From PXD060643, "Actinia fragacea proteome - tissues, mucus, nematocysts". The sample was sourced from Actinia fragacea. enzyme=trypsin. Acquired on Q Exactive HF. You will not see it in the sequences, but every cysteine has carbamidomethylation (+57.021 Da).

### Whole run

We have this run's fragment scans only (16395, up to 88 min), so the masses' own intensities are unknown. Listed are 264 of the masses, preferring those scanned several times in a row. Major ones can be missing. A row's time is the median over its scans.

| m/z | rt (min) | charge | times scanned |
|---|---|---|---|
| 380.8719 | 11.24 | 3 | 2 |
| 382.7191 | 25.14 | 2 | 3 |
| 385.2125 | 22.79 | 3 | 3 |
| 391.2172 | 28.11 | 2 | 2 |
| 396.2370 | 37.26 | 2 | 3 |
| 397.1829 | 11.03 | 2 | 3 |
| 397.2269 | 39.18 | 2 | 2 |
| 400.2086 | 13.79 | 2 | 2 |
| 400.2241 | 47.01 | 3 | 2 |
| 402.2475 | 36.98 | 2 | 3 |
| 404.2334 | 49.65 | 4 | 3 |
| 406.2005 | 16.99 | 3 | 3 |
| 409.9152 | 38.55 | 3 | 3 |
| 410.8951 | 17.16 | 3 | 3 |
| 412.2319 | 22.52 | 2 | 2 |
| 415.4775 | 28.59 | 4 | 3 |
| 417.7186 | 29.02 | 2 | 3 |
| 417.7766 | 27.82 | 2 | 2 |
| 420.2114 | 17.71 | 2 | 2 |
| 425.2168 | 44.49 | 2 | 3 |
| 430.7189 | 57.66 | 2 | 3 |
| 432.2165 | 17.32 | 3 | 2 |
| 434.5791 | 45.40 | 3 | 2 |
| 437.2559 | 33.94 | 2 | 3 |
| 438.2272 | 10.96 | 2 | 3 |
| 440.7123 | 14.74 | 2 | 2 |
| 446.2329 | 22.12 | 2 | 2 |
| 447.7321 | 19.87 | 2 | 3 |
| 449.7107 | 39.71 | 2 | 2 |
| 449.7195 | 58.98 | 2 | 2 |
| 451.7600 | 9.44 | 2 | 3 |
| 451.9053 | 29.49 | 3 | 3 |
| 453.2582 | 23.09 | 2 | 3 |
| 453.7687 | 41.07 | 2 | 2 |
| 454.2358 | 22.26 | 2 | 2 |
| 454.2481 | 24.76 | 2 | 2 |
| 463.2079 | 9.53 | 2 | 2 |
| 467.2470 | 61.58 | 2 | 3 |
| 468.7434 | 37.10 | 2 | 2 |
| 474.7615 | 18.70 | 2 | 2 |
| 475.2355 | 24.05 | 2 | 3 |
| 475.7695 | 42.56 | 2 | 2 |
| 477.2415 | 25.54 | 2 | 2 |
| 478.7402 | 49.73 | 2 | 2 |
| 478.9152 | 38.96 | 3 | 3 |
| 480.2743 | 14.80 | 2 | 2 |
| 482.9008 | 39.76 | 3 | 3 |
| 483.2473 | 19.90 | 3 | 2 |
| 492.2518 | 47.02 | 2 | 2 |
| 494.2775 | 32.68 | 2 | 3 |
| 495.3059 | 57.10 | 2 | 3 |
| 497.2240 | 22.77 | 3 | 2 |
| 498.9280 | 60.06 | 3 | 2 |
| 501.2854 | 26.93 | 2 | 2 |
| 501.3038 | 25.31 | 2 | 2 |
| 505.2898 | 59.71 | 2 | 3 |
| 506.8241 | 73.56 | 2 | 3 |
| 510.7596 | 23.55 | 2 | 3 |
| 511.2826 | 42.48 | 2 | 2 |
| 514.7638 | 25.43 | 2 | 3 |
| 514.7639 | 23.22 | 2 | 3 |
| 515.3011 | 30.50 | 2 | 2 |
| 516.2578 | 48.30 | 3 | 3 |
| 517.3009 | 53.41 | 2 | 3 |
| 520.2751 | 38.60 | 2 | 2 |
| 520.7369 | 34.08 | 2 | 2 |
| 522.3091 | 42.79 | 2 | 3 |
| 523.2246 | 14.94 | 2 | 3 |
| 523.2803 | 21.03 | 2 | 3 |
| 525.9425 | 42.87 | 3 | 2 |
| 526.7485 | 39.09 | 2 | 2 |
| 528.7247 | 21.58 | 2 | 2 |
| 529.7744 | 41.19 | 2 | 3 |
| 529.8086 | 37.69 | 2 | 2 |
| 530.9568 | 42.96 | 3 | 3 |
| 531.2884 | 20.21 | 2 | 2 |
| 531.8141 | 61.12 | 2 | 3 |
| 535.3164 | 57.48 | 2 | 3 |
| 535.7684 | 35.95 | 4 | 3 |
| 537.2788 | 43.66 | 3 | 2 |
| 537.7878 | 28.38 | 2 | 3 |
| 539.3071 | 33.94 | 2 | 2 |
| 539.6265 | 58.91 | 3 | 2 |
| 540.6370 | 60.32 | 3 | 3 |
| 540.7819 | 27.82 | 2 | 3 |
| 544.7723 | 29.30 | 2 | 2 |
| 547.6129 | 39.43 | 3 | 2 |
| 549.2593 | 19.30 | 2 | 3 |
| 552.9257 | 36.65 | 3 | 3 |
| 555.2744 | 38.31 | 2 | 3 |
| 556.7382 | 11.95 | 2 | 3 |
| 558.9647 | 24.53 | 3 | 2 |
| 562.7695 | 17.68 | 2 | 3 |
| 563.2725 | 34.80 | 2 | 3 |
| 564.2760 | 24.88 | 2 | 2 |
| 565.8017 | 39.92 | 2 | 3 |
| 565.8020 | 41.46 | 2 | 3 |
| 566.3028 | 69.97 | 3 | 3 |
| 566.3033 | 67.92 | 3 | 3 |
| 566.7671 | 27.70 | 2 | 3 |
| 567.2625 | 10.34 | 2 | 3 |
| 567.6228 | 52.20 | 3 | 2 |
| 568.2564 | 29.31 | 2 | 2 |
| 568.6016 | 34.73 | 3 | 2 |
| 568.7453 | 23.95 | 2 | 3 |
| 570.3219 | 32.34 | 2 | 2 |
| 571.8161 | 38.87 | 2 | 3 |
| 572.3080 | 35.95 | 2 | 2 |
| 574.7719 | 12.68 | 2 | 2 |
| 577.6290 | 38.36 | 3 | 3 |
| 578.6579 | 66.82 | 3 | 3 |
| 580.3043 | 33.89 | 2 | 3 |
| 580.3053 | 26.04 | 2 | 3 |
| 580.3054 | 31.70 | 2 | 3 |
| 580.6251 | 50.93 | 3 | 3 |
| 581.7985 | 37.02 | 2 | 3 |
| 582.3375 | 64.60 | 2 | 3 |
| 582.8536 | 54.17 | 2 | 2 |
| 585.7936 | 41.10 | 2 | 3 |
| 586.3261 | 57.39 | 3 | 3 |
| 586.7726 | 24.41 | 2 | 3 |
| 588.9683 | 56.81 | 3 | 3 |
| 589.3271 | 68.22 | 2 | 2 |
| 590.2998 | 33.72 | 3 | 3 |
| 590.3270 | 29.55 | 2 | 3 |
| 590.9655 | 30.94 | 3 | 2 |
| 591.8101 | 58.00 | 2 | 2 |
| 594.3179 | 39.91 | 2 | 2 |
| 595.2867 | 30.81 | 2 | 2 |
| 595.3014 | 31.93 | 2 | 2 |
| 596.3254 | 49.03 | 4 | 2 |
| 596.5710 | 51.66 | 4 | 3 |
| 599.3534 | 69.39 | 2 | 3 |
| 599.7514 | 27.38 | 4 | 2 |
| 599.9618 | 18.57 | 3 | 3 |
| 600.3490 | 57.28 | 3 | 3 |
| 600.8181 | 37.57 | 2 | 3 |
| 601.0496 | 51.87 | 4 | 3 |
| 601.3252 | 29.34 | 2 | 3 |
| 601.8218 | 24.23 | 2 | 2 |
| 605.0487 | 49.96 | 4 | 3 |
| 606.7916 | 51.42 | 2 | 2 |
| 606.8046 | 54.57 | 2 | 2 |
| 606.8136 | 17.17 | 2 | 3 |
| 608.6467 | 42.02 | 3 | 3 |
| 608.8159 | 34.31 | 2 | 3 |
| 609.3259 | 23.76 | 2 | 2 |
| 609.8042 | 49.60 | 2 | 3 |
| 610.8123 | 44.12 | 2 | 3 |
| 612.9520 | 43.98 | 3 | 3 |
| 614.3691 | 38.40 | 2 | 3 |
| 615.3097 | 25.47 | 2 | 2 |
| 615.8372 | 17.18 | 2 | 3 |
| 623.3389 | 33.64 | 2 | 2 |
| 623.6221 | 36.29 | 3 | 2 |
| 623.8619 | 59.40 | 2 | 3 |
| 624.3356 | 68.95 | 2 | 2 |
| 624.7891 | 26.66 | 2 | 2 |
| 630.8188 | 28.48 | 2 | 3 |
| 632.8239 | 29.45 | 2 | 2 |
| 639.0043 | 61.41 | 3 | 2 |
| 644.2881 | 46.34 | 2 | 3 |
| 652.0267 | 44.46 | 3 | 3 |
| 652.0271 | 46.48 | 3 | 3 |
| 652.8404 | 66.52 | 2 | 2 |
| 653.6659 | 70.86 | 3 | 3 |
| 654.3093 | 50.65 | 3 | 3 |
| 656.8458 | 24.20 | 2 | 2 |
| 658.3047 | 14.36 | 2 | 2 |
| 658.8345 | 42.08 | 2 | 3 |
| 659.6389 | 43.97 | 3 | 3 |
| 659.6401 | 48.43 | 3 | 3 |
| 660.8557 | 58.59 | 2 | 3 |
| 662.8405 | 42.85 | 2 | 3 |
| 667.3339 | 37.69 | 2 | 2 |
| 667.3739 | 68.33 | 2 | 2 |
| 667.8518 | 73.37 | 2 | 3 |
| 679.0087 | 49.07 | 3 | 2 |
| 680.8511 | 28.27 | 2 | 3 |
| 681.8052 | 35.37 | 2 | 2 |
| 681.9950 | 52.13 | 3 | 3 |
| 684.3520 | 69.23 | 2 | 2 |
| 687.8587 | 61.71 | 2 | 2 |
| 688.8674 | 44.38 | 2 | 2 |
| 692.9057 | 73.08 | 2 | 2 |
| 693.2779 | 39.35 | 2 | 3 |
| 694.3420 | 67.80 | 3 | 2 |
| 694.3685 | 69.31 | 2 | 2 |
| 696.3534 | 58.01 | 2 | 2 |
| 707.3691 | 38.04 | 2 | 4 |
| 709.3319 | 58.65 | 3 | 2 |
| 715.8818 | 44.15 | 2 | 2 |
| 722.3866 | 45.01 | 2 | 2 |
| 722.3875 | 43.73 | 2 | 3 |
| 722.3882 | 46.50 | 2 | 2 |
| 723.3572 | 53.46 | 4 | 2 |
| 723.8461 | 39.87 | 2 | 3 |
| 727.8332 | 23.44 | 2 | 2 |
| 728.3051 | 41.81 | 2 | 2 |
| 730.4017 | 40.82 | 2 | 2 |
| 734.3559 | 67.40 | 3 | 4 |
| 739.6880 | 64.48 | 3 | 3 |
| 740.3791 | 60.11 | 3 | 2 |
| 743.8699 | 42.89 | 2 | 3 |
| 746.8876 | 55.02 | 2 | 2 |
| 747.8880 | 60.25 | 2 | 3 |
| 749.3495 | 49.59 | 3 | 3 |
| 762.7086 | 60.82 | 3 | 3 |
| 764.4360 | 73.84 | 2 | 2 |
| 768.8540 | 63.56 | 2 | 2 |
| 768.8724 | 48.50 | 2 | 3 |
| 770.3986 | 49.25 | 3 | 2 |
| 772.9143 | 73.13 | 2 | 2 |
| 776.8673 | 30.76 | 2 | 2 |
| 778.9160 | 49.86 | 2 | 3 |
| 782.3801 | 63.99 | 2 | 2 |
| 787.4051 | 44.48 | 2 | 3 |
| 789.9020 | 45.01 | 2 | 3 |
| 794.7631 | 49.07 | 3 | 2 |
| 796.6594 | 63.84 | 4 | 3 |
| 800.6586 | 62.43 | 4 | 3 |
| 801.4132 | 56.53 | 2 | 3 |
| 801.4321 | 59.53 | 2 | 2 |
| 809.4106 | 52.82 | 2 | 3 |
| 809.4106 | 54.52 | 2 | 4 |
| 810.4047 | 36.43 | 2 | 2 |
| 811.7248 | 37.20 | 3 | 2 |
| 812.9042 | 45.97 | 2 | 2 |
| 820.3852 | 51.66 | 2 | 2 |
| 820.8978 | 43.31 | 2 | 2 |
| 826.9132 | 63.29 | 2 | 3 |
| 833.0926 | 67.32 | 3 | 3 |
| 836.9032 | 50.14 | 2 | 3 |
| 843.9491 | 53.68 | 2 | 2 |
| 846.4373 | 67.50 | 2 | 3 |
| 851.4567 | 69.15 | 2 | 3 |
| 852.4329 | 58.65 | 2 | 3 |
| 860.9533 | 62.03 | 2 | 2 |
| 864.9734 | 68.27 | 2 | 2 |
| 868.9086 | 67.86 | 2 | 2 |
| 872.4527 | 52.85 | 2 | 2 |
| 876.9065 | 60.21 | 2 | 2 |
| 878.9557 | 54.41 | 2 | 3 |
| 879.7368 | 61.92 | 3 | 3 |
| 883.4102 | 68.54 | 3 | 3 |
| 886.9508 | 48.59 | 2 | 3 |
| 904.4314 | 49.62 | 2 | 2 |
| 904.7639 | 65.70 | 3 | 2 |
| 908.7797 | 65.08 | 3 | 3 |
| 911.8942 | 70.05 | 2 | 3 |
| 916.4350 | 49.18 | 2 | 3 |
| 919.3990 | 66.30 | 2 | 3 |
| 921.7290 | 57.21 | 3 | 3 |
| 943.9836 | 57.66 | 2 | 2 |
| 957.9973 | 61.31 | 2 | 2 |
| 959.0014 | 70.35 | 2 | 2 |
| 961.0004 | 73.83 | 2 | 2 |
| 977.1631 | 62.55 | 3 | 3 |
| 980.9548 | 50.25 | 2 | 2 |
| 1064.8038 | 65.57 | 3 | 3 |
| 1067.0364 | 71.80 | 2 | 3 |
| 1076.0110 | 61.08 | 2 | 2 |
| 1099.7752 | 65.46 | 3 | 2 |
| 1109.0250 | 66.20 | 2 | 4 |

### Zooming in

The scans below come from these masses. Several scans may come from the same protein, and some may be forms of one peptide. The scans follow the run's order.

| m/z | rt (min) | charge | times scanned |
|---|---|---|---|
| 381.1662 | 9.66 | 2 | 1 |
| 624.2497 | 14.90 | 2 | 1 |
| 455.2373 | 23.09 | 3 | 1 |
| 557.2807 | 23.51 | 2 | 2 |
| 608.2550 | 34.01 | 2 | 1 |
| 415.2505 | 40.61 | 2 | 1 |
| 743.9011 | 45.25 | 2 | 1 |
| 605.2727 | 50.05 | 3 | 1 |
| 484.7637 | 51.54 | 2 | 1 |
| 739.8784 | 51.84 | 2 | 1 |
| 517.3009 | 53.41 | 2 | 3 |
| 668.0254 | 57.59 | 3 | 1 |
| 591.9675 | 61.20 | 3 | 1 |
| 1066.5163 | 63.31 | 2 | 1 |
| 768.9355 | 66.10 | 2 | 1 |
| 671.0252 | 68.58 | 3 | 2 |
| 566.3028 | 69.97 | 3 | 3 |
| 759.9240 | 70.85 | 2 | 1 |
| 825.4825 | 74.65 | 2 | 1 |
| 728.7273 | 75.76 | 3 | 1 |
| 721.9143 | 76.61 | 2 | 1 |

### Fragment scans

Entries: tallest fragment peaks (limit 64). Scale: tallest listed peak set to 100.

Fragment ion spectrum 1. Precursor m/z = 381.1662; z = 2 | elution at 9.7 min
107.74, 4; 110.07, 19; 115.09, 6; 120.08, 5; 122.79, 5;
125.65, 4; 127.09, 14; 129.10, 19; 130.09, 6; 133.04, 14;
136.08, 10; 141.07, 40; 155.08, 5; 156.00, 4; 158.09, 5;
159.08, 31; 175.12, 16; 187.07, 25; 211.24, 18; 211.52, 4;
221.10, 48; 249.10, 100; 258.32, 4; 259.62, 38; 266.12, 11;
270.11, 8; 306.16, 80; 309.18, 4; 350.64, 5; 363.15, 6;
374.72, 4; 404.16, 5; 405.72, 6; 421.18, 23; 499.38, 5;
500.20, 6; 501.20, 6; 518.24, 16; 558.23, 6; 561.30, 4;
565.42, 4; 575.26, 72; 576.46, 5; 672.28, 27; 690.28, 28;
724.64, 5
Best hit: ADGPDMR (0.99)
From: Uncharacterized protein LOC116287301 (LOC116287301, A0A6P8H2K3, Actinia tenebrosa)
Fragment ions: {"306.16": "y2", "575.26": "y5", "259.62": "y4^2+", "159.08": "a2", "690.28": "y6", "672.28": "y6-18", "187.07": "b2", "421.18": "y3", "175.12": "y1", "518.24": "y4", "127.09": "int. GP-28", "270.11": "int. DGP", "558.23": "y5-17", "158.09": "y1-17", "155.08": "int. GP", "404.16": "y3-17"}

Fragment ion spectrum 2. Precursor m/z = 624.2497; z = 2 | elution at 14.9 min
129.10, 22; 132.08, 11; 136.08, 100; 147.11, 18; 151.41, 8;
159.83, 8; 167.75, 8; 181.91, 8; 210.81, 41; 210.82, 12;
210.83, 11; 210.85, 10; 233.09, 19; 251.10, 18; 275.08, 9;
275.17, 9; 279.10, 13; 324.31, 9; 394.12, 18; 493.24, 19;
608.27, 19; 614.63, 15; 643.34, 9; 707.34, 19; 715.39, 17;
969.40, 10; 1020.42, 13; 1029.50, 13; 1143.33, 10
Best hit: YDDM[Oxidation]VDAM[Oxidation]QK (0.99)
From: 14-3-3-like protein 2 (LOC116301142, A0A6P8IGQ7, Actinia tenebrosa)
Fragment ions: {"136.08": "imm(Y)", "129.10": "y1-18", "707.34": "y6", "608.27": "y5", "493.24": "y4", "147.11": "y1", "251.10": "a2", "394.12": "b3", "1020.42": "y9-64", "279.10": "b2", "969.40": "y8", "643.34": "y6-64", "275.17": "y2"}

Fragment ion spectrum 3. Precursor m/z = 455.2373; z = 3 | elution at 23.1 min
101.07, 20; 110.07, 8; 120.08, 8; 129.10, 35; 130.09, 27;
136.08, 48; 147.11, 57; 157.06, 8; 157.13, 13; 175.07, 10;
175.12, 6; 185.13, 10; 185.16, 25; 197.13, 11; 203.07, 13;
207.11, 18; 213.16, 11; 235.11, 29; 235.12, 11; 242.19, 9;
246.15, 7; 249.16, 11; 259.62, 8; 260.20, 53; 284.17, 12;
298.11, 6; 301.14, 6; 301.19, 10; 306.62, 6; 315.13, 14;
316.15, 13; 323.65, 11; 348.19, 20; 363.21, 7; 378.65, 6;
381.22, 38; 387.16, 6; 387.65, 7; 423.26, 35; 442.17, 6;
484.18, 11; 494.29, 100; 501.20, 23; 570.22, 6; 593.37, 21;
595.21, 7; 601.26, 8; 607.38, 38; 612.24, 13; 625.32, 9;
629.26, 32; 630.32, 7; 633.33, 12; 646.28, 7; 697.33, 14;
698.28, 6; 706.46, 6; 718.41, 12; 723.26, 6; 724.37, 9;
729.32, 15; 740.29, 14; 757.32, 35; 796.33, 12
Best hit: NFQQQGNLSSLK (0.65)
From: Kinesin-like protein KIFC3 (LOC116302291, A0A6P8IL90, Actinia tenebrosa), if the peptide is right
Fragment ions: {"147.11": "y1", "260.20": "y2", "129.10": "y1-18", "629.26": "b5-17", "130.09": "y1-17", "501.20": "b4-17", "101.07": "imm(Q)", "718.41": "y7", "625.32": "y11^2+", "242.19": "y2-18", "120.08": "imm(F)", "646.28": "b5"}

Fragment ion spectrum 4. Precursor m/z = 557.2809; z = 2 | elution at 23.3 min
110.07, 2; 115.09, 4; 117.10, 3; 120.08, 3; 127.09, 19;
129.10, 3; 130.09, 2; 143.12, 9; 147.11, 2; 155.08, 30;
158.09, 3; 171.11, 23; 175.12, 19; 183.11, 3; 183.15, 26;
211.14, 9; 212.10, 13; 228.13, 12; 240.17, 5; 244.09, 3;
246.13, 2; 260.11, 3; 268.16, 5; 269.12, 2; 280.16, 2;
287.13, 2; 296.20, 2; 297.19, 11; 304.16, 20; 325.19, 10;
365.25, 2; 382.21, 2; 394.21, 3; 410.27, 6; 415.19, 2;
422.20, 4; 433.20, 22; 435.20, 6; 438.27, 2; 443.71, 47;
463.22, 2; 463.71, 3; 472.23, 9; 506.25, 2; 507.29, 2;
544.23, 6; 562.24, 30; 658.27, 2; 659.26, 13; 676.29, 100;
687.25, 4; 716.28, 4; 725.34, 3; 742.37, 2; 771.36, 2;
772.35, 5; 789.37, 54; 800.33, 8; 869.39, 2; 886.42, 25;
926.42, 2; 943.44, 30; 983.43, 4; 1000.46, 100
Best hit: LGGPLNEEER (0.99)
From: 14-3-3-like protein 2 (LOC116301142, A0A6P8IGQ7, Actinia tenebrosa)
Fragment ions: {"1000.46": "y9", "676.29": "y5", "789.37": "y6", "443.71": "y7^2+", "943.44": "y8", "155.08": "int. GP", "562.24": "y4", "183.15": "int. PL-28", "886.42": "y7", "171.11": "b2", "433.20": "y3", "304.16": "y2", "127.09": "int. GP-28", "175.12": "y1", "212.10": "int. GGP", "659.26": "y5-17", "228.13": "b3", "297.19": "a4", "325.19": "b4", "211.14": "int. PL", "472.23": "y8^2+", "143.12": "a2", "544.23": "y4-18", "410.27": "a5", "435.20": "y7-17^2+", "268.16": "int. GPL", "772.35": "y6-17", "983.43": "y9-17", "158.09": "y1-17", "463.71": "y8-17^2+", "244.09": "int. NE", "926.42": "y8-17", "382.21": "int. GPLN", "415.19": "y3-18", "438.27": "b5", "658.27": "y5-18", "463.22": "y8-18^2+", "771.36": "y6-18", "869.39": "y7-17", "287.13": "y2-17"}

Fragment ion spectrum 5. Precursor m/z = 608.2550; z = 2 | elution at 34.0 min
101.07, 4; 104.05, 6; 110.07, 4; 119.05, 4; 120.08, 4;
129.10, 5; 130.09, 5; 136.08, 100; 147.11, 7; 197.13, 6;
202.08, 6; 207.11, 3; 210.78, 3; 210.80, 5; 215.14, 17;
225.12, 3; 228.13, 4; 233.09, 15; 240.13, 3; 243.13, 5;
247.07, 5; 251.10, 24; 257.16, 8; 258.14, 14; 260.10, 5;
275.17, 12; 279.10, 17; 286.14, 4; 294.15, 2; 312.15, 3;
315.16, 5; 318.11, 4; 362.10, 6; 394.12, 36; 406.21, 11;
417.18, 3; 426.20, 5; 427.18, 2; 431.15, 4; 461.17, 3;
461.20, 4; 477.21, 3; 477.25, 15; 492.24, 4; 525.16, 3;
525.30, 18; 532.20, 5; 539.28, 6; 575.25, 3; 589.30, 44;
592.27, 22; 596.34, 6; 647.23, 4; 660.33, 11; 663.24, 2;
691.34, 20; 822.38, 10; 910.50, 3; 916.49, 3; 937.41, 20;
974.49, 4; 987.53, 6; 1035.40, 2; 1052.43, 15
Against scan 2, this peptide measures about 31.99 Da lighter. The peaks in common include scan 2's b2, b3, y1 and y2. Moved by the same mass: that scan's y8 to 937.41.
Best hit: YDDMVDAMQK (0.99)
From: 14-3-3-like protein 2 (LOC116301142, A0A6P8IGQ7, Actinia tenebrosa)
Fragment ions: {"136.08": "imm(Y)", "394.12": "b3", "251.10": "a2", "592.27": "y5", "691.34": "y6", "937.41": "y8", "279.10": "b2", "477.25": "y4", "1052.43": "y9", "258.14": "y2-17", "275.17": "y2", "406.21": "y3", "822.38": "y7", "257.16": "y2-18", "147.11": "y1", "104.05": "imm(M)", "362.10": "int. DDM", "129.10": "y1-18", "247.07": "int. DM", "130.09": "y1-17", "260.10": "int. MQ", "286.14": "int. VDA", "101.07": "imm(Q)", "318.11": "int. DAM", "417.18": "int. MVDA", "461.17": "int. DDMV", "575.25": "y5-17", "525.16": "b4", "1035.40": "y9-17"}

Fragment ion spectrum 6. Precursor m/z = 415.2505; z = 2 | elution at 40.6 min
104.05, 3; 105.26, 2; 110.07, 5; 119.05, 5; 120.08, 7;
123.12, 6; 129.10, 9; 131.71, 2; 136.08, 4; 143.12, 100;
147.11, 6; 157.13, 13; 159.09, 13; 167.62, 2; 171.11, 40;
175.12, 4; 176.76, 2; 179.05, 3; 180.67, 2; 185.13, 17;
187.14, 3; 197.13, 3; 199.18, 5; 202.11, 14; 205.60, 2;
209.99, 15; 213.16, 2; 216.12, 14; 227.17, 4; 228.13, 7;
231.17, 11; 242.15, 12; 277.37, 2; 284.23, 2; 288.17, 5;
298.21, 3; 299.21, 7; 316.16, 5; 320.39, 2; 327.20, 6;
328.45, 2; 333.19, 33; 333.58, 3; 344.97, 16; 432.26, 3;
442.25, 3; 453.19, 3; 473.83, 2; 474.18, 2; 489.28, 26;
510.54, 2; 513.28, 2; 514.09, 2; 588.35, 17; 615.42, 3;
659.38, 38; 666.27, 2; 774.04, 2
Best hit: unassigned

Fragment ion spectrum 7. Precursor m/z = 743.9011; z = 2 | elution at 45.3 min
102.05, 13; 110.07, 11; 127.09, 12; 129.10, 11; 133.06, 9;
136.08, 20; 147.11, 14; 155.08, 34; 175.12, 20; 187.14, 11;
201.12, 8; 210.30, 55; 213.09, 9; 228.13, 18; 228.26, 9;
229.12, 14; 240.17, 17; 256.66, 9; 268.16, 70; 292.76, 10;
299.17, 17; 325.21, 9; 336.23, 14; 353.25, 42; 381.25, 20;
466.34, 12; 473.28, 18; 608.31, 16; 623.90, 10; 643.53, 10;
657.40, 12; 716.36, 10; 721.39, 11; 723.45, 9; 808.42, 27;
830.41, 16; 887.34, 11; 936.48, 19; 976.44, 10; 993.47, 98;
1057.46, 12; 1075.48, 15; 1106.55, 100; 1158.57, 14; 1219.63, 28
Best hit: GPLIIYNQDQGIR (0.99)
From: 60S ribosomal protein L4-like (LOC116300912, A0A6P8IGA8, Actinia tenebrosa)
Fragment ions: {"1106.55": "y9", "993.47": "y8", "268.16": "b3", "353.25": "a4", "155.08": "b2", "1219.63": "y10", "136.08": "imm(Y)", "175.12": "y1", "381.25": "b4", "473.28": "y4", "299.17": "int. QGI", "240.17": "a3", "830.41": "y7", "657.40": "b6", "127.09": "a2", "976.44": "y8-17", "716.36": "y6"}

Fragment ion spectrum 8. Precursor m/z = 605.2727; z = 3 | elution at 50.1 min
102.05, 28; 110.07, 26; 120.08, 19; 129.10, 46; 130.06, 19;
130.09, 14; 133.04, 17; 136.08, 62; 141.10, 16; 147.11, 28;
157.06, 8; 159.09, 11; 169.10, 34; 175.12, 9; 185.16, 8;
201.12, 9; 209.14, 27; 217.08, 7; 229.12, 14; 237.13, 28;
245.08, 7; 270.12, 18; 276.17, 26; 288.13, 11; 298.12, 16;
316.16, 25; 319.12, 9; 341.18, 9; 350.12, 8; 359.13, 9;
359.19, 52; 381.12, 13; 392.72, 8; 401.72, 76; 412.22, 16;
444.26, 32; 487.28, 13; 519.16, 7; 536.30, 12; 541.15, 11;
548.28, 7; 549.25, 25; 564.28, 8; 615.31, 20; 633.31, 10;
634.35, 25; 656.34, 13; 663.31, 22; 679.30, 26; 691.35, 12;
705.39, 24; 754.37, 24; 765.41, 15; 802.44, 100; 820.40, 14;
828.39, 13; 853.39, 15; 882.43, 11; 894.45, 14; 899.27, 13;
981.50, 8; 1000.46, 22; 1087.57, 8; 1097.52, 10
Best hit: YGCCWDGLPAFKPDK (0.99)
From: Uncharacterized protein LOC116287301 (LOC116287301, A0A6P8H2K3, Actinia tenebrosa)
Fragment ions: {"802.44": "y7", "401.72": "y7^2+", "136.08": "imm(Y)", "359.19": "y3", "129.10": "y1-18", "444.26": "int. PAFK", "147.11": "y1", "316.16": "int. PAF", "634.35": "y5", "705.39": "y6", "120.08": "imm(F)", "133.04": "imm(C(cam))", "130.09": "y1-17", "487.28": "y4", "381.12": "b3", "899.27": "b7", "656.34": "int. PAFKPD", "541.15": "b4", "159.09": "imm(W)", "359.13": "int. WDG", "341.18": "y3-18", "392.72": "y7-18^2+", "1087.57": "y10", "519.16": "int. CWDG"}

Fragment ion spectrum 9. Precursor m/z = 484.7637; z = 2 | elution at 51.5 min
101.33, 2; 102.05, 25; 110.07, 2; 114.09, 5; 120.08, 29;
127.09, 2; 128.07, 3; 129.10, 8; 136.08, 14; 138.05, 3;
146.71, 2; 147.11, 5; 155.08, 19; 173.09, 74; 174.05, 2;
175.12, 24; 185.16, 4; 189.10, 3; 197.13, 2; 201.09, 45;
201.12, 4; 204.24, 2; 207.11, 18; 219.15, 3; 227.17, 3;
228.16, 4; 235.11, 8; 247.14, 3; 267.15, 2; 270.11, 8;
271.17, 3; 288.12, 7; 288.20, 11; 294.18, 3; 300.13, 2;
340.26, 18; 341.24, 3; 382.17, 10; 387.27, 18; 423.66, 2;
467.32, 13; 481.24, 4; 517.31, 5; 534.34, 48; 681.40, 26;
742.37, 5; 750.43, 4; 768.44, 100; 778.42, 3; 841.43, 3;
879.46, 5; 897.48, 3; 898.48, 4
Best hit: AESFFVLR (0.99)
From: Actin-related protein 2/3 complex subunit 4 (LOC116294577, A0A6P8HZG8, Actinia tenebrosa)
Fragment ions: {"768.44": "y6", "173.09": "a2", "534.34": "y4", "201.09": "b2", "120.08": "imm(F)", "681.40": "y5", "102.05": "imm(E)", "175.12": "y1", "387.27": "y3", "207.11": "int. SF-28", "288.20": "y2", "382.17": "int. SFF", "235.11": "int. SF", "270.11": "b3-18", "288.12": "b3", "517.31": "y4-17", "879.46": "y7-18", "481.24": "int. SFFV", "750.43": "y6-18", "219.15": "int. FV-28", "247.14": "int. FV", "897.48": "y7", "271.17": "y2-17"}

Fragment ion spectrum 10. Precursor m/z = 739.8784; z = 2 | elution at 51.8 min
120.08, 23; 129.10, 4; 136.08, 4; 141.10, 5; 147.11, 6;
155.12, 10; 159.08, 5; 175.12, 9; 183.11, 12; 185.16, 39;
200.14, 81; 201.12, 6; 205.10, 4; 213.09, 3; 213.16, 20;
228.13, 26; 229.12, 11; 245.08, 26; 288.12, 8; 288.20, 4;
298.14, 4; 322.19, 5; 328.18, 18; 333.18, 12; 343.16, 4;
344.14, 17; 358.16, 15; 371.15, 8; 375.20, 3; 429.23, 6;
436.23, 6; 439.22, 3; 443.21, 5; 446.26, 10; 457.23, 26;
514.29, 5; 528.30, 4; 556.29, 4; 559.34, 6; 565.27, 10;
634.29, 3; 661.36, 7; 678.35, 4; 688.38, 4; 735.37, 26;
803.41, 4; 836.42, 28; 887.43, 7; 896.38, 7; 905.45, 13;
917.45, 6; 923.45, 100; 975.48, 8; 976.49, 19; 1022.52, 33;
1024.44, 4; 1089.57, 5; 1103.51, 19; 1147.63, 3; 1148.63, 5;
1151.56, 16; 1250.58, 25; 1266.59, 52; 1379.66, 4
Best hit: VLDEVSTGIENFR (0.99)
From: Tropomyosin-2-like (LOC116287308, A0A6P8H2K8, Actinia tenebrosa)
Fragment ions: {"923.45": "y8", "1266.59": "y11", "185.16": "a2", "1022.52": "y9", "836.42": "y7", "245.08": "int. DE", "735.37": "y6", "457.23": "b4", "120.08": "imm(F)", "213.16": "b2", "328.18": "b3", "344.14": "int. DEV", "1151.56": "y10", "358.16": "int. LDE", "905.45": "y8-18", "229.12": "int. LD", "565.27": "y4", "175.12": "y1", "429.23": "a4", "201.12": "int. LD-28", "436.23": "y3", "159.08": "int. TG", "322.19": "y2", "528.30": "a5", "678.35": "y5", "556.29": "b5", "1379.66": "y12", "439.22": "b4-18"}

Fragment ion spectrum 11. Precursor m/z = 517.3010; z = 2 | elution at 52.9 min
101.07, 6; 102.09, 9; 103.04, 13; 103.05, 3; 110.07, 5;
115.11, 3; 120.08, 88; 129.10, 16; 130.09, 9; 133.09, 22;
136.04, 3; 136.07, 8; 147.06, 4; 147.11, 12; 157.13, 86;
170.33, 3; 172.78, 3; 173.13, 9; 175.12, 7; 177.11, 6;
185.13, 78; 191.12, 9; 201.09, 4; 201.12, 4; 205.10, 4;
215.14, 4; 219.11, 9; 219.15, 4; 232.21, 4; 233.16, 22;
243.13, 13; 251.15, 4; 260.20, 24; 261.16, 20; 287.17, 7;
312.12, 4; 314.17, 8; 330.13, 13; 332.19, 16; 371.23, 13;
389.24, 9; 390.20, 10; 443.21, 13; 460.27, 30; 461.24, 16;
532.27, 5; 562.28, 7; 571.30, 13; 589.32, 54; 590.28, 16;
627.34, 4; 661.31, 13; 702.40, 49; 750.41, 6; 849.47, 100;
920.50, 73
Best hit: IAFLEAELK (0.99)
From: Tropomyosin-2-like (LOC116287308, A0A6P8H2K8, Actinia tenebrosa)
Fragment ions: {"849.47": "y7", "120.08": "imm(F)", "157.13": "a2", "185.13": "b2", "920.50": "y8", "589.32": "y5", "702.40": "y6", "460.27": "y4", "260.20": "y2", "233.16": "int. FL-28", "261.16": "int. FL", "332.19": "b3", "129.10": "y1-18", "461.24": "int. AFLE", "330.13": "int. EAE", "443.21": "int. LEAE", "243.13": "int. LE", "571.30": "y5-18", "371.23": "y3-18", "147.11": "y1", "390.20": "int. FLE", "389.24": "y3", "219.11": "int. AF", "191.12": "int. AF-28", "130.09": "y1-17", "314.17": "int. LEA", "201.09": "int. EA", "627.34": "b6-18", "312.12": "int. EAE-18", "215.14": "int. LE-28"}

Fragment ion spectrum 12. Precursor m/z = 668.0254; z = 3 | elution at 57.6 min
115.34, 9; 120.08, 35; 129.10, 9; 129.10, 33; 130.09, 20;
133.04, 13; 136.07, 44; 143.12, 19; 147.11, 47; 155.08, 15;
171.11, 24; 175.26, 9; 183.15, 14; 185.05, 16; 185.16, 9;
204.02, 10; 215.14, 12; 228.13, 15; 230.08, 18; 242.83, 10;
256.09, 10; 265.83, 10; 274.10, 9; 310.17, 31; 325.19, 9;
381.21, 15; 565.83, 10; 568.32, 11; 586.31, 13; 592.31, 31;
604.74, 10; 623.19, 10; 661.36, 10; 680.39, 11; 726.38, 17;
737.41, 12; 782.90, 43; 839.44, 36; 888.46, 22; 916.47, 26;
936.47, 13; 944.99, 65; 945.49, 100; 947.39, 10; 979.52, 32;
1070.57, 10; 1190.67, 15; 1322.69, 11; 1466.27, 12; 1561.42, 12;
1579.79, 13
Compared with scan 4, the neutral mass is about 888.51 Da heavier. Shared peaks include that scan's b2, b3 and b4. Moved by the same mass, divided by the ion's charge: that scan's y8^2+ to 916.47 (y16^2+ here).
Best hit: LGGPLNEEERNLLSVAYK (0.99)
From: 14-3-3-like protein 2 (LOC116301142, A0A6P8IGQ7, Actinia tenebrosa)
Fragment ions: {"945.49": "y17^2+ M+1", "944.99": "y17^2+", "147.11": "y1", "136.07": "imm(Y)", "782.90": "y13^2+", "839.44": "y14^2+", "129.10": "y1-18", "310.17": "y2", "592.31": "y15^3+", "916.47": "y16^2+", "171.11": "b2", "130.09": "y1-17", "143.12": "a2", "155.08": "int. GP", "381.21": "y3", "228.13": "b3", "936.47": "y17-17^2+", "680.39": "y6", "661.36": "y11^2+", "325.19": "b4"}

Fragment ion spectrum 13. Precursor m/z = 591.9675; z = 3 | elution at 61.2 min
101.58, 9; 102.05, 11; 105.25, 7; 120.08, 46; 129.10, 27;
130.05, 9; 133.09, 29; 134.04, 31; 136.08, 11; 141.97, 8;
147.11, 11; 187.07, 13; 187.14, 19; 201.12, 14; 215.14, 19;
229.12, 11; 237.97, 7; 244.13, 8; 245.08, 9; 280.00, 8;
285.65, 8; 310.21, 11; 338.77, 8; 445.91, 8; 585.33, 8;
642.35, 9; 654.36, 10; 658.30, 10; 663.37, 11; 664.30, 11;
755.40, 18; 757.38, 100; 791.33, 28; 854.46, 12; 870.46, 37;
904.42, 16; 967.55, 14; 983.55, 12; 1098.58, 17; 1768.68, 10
Best hit: VRDTIGDLLDKVEGED (0.99)
From: Transcriptional activator protein Pur-beta-like isoform X1 (LOC116306205, A0A6P8IY80, Actinia tenebrosa)
Fragment ions: {"757.38": "b7", "120.08": "b2-17^2+", "870.46": "b8", "134.04": "y1", "791.33": "y7", "187.14": "int. TI-28", "215.14": "int. TI", "1098.58": "b10", "904.42": "y8", "201.12": "int. DL-28", "187.07": "int. EG", "983.55": "b9", "102.05": "imm(E)", "229.12": "int. DL", "663.37": "b12^2+", "654.36": "b12-18^2+", "658.30": "y6-18", "245.08": "y2-18", "642.35": "b6", "585.33": "b5", "244.13": "int. DK"}

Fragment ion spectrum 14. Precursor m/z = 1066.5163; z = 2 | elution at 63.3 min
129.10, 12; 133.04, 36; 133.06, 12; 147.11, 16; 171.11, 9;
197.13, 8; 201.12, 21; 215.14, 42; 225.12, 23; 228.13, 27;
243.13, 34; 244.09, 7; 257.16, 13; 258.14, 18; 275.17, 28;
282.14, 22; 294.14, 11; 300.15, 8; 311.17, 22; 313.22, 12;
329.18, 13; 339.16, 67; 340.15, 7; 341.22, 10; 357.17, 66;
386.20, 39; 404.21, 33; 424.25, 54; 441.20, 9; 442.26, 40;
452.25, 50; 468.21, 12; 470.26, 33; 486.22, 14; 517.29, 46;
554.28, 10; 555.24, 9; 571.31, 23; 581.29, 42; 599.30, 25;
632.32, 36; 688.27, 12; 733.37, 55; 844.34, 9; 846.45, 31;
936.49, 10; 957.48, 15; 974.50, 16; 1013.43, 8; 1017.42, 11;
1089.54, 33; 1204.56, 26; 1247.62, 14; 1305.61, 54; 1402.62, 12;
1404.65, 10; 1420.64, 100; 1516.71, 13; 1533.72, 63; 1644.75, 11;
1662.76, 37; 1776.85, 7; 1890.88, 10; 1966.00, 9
Best hit: ELGGLELDTDDQLTN[Deamidated]IEQK (0.99)
From: Tropomyosin-2-like (LOC116287308, A0A6P8H2K8, Actinia tenebrosa)
Fragment ions: {"1420.64": "y12", "339.16": "b4-18", "357.17": "b4", "1533.72": "y13", "733.37": "y6", "1305.61": "y11", "452.25": "b5-18", "517.29": "y4", "581.29": "b6-18", "215.14": "a2", "442.26": "a5", "386.20": "y3-18", "1662.76": "y14", "632.32": "y5", "243.13": "b2", "1089.54": "y9", "404.21": "y3", "470.26": "b5", "846.45": "y7", "275.17": "y2", "228.13": "int. LGG", "1204.56": "y10", "599.30": "b6", "571.31": "a6", "225.12": "b2-18", "282.14": "b3-18", "258.14": "y2-17", "147.11": "y1", "974.50": "y8", "957.48": "y8-17", "486.22": "int. N[Deamidated]IEQ", "257.16": "y2-18", "329.18": "a4", "129.10": "y1-18", "1402.62": "y12-18", "1644.75": "y14-18", "341.22": "int. LGGL", "171.11": "int. LG", "300.15": "b3", "244.09": "int. DQ"}

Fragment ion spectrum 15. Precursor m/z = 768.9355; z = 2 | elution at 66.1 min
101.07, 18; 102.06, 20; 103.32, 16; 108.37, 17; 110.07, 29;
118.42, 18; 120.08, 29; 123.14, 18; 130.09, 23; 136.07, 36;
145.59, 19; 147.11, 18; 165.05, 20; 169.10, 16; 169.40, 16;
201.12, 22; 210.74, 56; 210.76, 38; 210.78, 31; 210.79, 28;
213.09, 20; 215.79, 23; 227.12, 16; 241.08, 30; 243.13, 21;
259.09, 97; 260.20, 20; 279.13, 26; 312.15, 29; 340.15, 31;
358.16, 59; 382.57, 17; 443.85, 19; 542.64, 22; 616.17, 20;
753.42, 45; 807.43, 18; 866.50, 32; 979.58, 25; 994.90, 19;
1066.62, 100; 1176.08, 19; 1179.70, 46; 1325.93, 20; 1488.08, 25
Best hit: EEVLSLLENHLLK (0.99)
From: 14-3-3-like protein 2 (LOC116301142, A0A6P8IGQ7, Actinia tenebrosa)
Fragment ions: {"1066.62": "y9", "259.09": "b2", "358.16": "b3", "1179.70": "y10", "753.42": "y6", "866.50": "y7", "340.15": "b3-18", "241.08": "b2-18", "110.07": "imm(H)", "979.58": "y8", "130.09": "y1-17", "201.12": "int. LS", "243.13": "int. LE", "102.06": "a1", "260.20": "y2", "147.11": "y1"}

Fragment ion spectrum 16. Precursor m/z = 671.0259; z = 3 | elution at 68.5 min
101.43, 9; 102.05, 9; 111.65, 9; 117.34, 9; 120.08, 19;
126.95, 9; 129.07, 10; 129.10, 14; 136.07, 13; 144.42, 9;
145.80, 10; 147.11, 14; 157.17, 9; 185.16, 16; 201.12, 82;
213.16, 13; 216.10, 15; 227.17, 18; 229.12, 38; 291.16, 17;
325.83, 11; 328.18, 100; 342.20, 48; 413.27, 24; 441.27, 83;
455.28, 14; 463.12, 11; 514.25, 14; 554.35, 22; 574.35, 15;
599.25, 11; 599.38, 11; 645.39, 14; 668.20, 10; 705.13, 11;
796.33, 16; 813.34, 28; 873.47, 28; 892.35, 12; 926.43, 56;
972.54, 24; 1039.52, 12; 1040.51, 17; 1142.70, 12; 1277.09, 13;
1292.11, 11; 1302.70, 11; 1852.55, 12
Best hit: QEHGFVDILVNNAGILSGK (0.99)
From: Short-chain dehydrogenase/reductase 3 (LOC116298163, A0A6P8I4L1, Actinia tenebrosa)
Fragment ions: {"328.18": "int. VDI", "441.27": "int. VDIL", "926.43": "b8", "342.20": "int. DIL", "873.47": "y9", "813.34": "b7", "972.54": "y10", "120.08": "imm(F)", "291.16": "y3", "796.33": "b7-17", "574.35": "y6", "645.39": "y7", "129.10": "y1-18", "147.11": "y1", "1039.52": "b9", "599.25": "b5", "102.05": "imm(E)"}

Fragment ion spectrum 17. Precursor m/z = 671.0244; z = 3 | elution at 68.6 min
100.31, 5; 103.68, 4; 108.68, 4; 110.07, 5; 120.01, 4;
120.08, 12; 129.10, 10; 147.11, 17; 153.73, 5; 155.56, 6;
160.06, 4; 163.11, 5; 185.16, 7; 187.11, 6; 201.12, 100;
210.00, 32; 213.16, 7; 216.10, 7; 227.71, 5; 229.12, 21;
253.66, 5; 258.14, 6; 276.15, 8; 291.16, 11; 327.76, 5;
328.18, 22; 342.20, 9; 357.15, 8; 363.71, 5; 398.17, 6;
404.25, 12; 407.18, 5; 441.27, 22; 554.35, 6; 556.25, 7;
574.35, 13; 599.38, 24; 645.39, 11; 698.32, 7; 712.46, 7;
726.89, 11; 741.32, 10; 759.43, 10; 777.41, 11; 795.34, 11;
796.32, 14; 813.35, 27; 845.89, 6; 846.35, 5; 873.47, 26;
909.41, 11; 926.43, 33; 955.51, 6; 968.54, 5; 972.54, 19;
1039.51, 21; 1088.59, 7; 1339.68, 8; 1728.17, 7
The same precursor as scan 16 and at about the same time. The peaks in common include scan 16's b8, b9, y1, y3, y6, y7, y9 and y10.
Best hit: QEHGFVDILVNNAGILSGK (0.99)
From: Short-chain dehydrogenase/reductase 3 (LOC116298163, A0A6P8I4L1, Actinia tenebrosa)
Fragment ions: {"926.43": "b8", "813.35": "b7", "873.47": "y9", "328.18": "int. VDI", "441.27": "int. VDIL", "1039.51": "b9", "972.54": "y10", "147.11": "y1", "796.32": "b7-17", "574.35": "y6", "404.25": "y4", "120.08": "imm(F)", "291.16": "y3", "645.39": "y7", "909.41": "b8-17", "795.34": "b7-18", "129.10": "y1-18", "759.43": "y8", "342.20": "int. DIL", "357.15": "int. NNAG", "698.32": "b6", "955.51": "y10-17", "258.14": "int. LSG", "187.11": "y2-17", "398.17": "b7-18^2+", "110.07": "imm(H)", "407.18": "b7^2+"}

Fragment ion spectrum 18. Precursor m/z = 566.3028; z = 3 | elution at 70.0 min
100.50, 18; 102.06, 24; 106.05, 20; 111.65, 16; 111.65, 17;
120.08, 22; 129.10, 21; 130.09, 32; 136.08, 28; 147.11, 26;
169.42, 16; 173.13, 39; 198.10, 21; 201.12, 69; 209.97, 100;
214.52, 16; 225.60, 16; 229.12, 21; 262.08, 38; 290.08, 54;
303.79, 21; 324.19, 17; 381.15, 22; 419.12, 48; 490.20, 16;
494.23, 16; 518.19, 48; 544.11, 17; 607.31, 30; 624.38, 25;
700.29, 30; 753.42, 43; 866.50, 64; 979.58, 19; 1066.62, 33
Relative to scan 15, the neutral mass is about 160.03 Da heavier. Shared peaks include that scan's y1, y6, y7, y8 and y9. Shifted by that mass: that scan's b2 to 419.12 (b3 here), b3 to 518.19 (b4 here).
Best hit: CEEVLSLLENHLLK (0.99)
From: 14-3-3-like protein 2 (LOC116301142, A0A6P8IGQ7, Actinia tenebrosa)
Fragment ions: {"201.12": "int. LS", "866.50": "y7", "290.08": "b2", "518.19": "b4", "419.12": "b3", "753.42": "y6", "173.13": "int. LS-28", "262.08": "a2", "1066.62": "y9", "130.09": "y1-17", "700.29": "b6-18", "147.11": "y1", "624.38": "y5", "102.06": "imm(E)", "381.15": "int. ENH", "129.10": "y1-18", "229.12": "int. EV", "979.58": "y8", "494.23": "int. LENH", "490.20": "a4"}

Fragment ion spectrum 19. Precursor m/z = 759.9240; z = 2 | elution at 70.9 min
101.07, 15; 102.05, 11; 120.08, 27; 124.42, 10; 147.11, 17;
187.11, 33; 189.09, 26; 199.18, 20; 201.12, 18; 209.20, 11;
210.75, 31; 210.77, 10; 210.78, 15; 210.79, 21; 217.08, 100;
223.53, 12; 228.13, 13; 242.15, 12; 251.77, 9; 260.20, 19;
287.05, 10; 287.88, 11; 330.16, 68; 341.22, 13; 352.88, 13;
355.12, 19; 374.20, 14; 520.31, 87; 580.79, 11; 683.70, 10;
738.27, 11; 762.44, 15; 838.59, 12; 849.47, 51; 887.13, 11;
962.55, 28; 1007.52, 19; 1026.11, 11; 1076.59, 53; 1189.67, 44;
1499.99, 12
Best hit: SEIINLSELPYLK (0.99)
From: Endothelin-converting enzyme 1-like (LOC116299037, A0A6P8I6D8, Actinia tenebrosa)
Fragment ions: {"217.08": "b2", "520.31": "y4", "330.16": "b3", "1076.59": "y9", "849.47": "y7", "1189.67": "y10", "962.55": "y8", "189.09": "a2", "260.20": "y2", "201.12": "int. LS", "147.11": "y1", "762.44": "y6", "374.20": "int. LPY", "341.22": "int. IIN", "228.13": "int. IN", "102.05": "imm(E)"}

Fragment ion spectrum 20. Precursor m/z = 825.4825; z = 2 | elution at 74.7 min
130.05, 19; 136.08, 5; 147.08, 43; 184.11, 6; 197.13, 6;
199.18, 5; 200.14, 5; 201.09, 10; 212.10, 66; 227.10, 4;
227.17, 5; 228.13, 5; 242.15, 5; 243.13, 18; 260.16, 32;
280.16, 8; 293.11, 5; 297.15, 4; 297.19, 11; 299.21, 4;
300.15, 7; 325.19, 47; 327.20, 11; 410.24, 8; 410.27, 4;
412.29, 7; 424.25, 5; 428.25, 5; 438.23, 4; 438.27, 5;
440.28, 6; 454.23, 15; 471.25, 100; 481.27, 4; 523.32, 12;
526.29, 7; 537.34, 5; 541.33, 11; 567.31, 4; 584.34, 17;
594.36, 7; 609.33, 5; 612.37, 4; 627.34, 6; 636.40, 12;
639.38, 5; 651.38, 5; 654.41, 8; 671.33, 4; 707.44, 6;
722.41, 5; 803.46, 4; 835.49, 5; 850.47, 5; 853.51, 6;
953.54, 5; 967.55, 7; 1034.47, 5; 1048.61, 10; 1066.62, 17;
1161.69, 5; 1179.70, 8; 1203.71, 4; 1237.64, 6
Best hit: LLGGVTIAQGGVLPNIQ (0.99)
From: Histone H2A (LOC116292558, A0A6P8HLE3, Actinia tenebrosa)
Fragment ions: {"471.25": "y4", "212.10": "int. PN", "325.19": "int. LPN", "147.08": "y1", "260.16": "y2", "130.05": "y1-17", "243.13": "y2-17", "584.34": "y5", "1066.62": "b12", "454.23": "y4-17", "523.32": "b6-18", "636.40": "b7-18", "541.33": "b6", "327.20": "int. LGGV", "1048.61": "b12-18", "654.41": "b7", "1179.70": "b13", "967.55": "b11", "412.29": "a5", "440.28": "b5", "853.51": "b9", "184.11": "int. PN-28", "707.44": "b8-18", "199.18": "a2", "227.17": "b2", "1161.69": "b13-18", "228.13": "int. NI", "438.27": "int. LPNI", "242.15": "y2-18", "835.49": "b9-18", "200.14": "int. NI-28", "424.25": "int. VLPN", "567.31": "y5-17"}

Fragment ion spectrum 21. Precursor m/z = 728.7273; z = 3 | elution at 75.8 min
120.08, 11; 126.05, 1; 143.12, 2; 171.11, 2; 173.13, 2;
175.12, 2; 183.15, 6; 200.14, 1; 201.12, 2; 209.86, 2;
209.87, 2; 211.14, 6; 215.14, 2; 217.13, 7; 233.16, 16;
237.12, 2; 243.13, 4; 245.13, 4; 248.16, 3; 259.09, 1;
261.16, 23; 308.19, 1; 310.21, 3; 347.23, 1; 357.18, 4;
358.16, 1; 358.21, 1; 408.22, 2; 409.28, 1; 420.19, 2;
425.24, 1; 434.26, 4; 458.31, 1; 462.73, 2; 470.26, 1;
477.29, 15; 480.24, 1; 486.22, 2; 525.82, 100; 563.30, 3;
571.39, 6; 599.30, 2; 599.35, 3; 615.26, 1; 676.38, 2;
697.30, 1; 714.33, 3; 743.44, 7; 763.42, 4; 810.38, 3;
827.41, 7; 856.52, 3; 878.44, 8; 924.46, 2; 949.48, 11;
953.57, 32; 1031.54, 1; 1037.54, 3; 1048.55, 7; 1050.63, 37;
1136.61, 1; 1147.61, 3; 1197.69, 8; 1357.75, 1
Best hit: IENIEEVPLVVADSIESVTK (0.99)
From: 60S ribosomal protein L4-like (LOC116300912, A0A6P8IGA8, Actinia tenebrosa)
Fragment ions: {"949.48": "y9", "878.44": "y8", "827.41": "b7", "1048.55": "y10", "763.42": "y7", "434.26": "y4", "357.18": "b3", "243.13": "b2", "248.16": "y2", "563.30": "y5", "810.38": "b7-17", "1037.54": "b9", "1147.61": "y11", "215.14": "a2", "676.38": "y6", "924.46": "b8", "599.30": "b5", "470.26": "b4", "1136.61": "b10", "1357.75": "y13", "347.23": "y3"}
Another precursor seems to contribute: IFFPPIGDLGILR [z=2] - y1 175.12, b2 261.16, b3 408.22, y4 458.31, y5 571.39, y7 743.44, y8 856.52, y9 953.57, y10 1050.63, y11 1197.69

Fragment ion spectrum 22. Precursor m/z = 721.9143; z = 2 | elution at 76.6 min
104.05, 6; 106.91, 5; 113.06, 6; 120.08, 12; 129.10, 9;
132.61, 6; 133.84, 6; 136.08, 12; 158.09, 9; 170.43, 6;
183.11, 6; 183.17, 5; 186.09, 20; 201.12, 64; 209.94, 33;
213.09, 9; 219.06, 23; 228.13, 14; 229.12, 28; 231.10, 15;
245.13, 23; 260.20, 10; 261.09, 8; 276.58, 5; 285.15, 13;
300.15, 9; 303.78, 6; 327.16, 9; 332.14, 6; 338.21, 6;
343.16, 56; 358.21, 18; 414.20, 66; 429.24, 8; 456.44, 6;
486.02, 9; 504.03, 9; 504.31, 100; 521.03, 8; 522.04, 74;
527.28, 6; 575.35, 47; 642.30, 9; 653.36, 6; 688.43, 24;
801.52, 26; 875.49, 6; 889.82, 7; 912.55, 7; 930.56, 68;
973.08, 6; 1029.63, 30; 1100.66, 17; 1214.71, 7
Best hit: DINAVEILAPFLK (0.99)
From: Uncharacterized protein LOC116308282 isoform X1 (LOC116308282, A0A6P8J9W9, Actinia tenebrosa)
Fragment ions: {"504.31": "y4", "930.56": "y8", "414.20": "b4", "201.12": "a2", "343.16": "b3", "575.35": "y5", "1029.63": "y9", "229.12": "b2", "801.52": "y7", "688.43": "y6", "245.13": "int. PF", "186.09": "int. NA", "358.21": "int. PFL", "1100.66": "y10", "228.13": "int. IN", "285.15": "int. NAV", "120.08": "imm(F)", "260.20": "y2", "300.15": "int. AVE", "158.09": "int. NA-28", "129.10": "y1-18", "642.30": "b6", "429.24": "int. LAPF", "912.55": "y8-18", "1214.71": "y11"}

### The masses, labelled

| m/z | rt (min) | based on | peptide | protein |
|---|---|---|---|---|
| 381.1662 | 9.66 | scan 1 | ADGPDMR | Uncharacterized protein LOC116287301 (A0A6P8H2K3) |
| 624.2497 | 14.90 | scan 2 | YDDM[Oxidation]VDAM[Oxidation]QK | 14-3-3-like protein 2 (A0A6P8IGQ7) |
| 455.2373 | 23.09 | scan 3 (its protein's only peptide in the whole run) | NFQQQGNLSSLK (uncertain) | Kinesin-like protein KIFC3 (A0A6P8IL90), if the peptide is right (rests on one peptide) |
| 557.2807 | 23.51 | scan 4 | LGGPLNEEER | 14-3-3-like protein 2 (A0A6P8IGQ7) |
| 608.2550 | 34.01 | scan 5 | YDDMVDAMQK | 14-3-3-like protein 2 (A0A6P8IGQ7) |
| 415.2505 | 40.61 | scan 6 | no label | - |
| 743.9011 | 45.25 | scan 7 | GPLIIYNQDQGIR | 60S ribosomal protein L4-like (A0A6P8IGA8) |
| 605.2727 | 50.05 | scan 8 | YGCCWDGLPAFKPDK | Uncharacterized protein LOC116287301 (A0A6P8H2K3) |
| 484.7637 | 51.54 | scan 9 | AESFFVLR | Actin-related protein 2/3 complex subunit 4 (A0A6P8HZG8) |
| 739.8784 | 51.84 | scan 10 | VLDEVSTGIENFR | Tropomyosin-2-like (A0A6P8H2K8) |
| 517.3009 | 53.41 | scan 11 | IAFLEAELK | Tropomyosin-2-like (A0A6P8H2K8) |
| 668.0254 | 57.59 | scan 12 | LGGPLNEEERNLLSVAYK | 14-3-3-like protein 2 (A0A6P8IGQ7) |
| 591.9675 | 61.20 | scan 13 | VRDTIGDLLDKVEGED | Transcriptional activator protein Pur-beta-like isoform X1 (A0A6P8IY80) |
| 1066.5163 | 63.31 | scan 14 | ELGGLELDTDDQLTN[Deamidated]IEQK | Tropomyosin-2-like (A0A6P8H2K8) |
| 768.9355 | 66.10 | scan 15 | EEVLSLLENHLLK | 14-3-3-like protein 2 (A0A6P8IGQ7) |
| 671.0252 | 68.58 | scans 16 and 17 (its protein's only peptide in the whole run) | QEHGFVDILVNNAGILSGK | Short-chain dehydrogenase/reductase 3 (A0A6P8I4L1) (rests on one peptide) |
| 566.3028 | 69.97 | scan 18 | CEEVLSLLENHLLK | 14-3-3-like protein 2 (A0A6P8IGQ7) |
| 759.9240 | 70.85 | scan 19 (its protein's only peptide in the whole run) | SEIINLSELPYLK | Endothelin-converting enzyme 1-like (A0A6P8I6D8) (rests on one peptide) |
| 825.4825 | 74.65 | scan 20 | LLGGVTIAQGGVLPNIQ | Histone H2A (A0A6P8HLE3) |
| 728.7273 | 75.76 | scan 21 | IENIEEVPLVVADSIESVTK | 60S ribosomal protein L4-like (A0A6P8IGA8) |
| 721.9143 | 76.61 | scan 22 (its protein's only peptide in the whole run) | DINAVEILAPFLK | Uncharacterized protein LOC116308282 isoform X1 (A0A6P8J9W9) (rests on one peptide) |

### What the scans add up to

- Scans 1 and 8: 2 peptides of Uncharacterized protein LOC116287301 (LOC116287301, A0A6P8H2K3, Actinia tenebrosa). These scans cover residues 83-89 and 157-171 of its 220 residues.
- Scans 2, 4, 5, 12, 15 and 18: 5 peptides of 14-3-3-like protein 2 (LOC116301142, A0A6P8IGQ7, Actinia tenebrosa). These scans cover residues 21-30, 34-51 and 96-109 of its 249 residues.
- Scans 7 and 21: 2 peptides of 60S ribosomal protein L4-like (LOC116300912, A0A6P8IGA8, Actinia tenebrosa). These scans cover residues 142-161 and 204-216 of its 359 residues.
- Scans 10, 11 and 14: 3 peptides of Tropomyosin-2-like (LOC116287308, A0A6P8H2K8, Actinia tenebrosa). These scans cover residues 92-110, 188-196 and 215-227 of its 248 residues.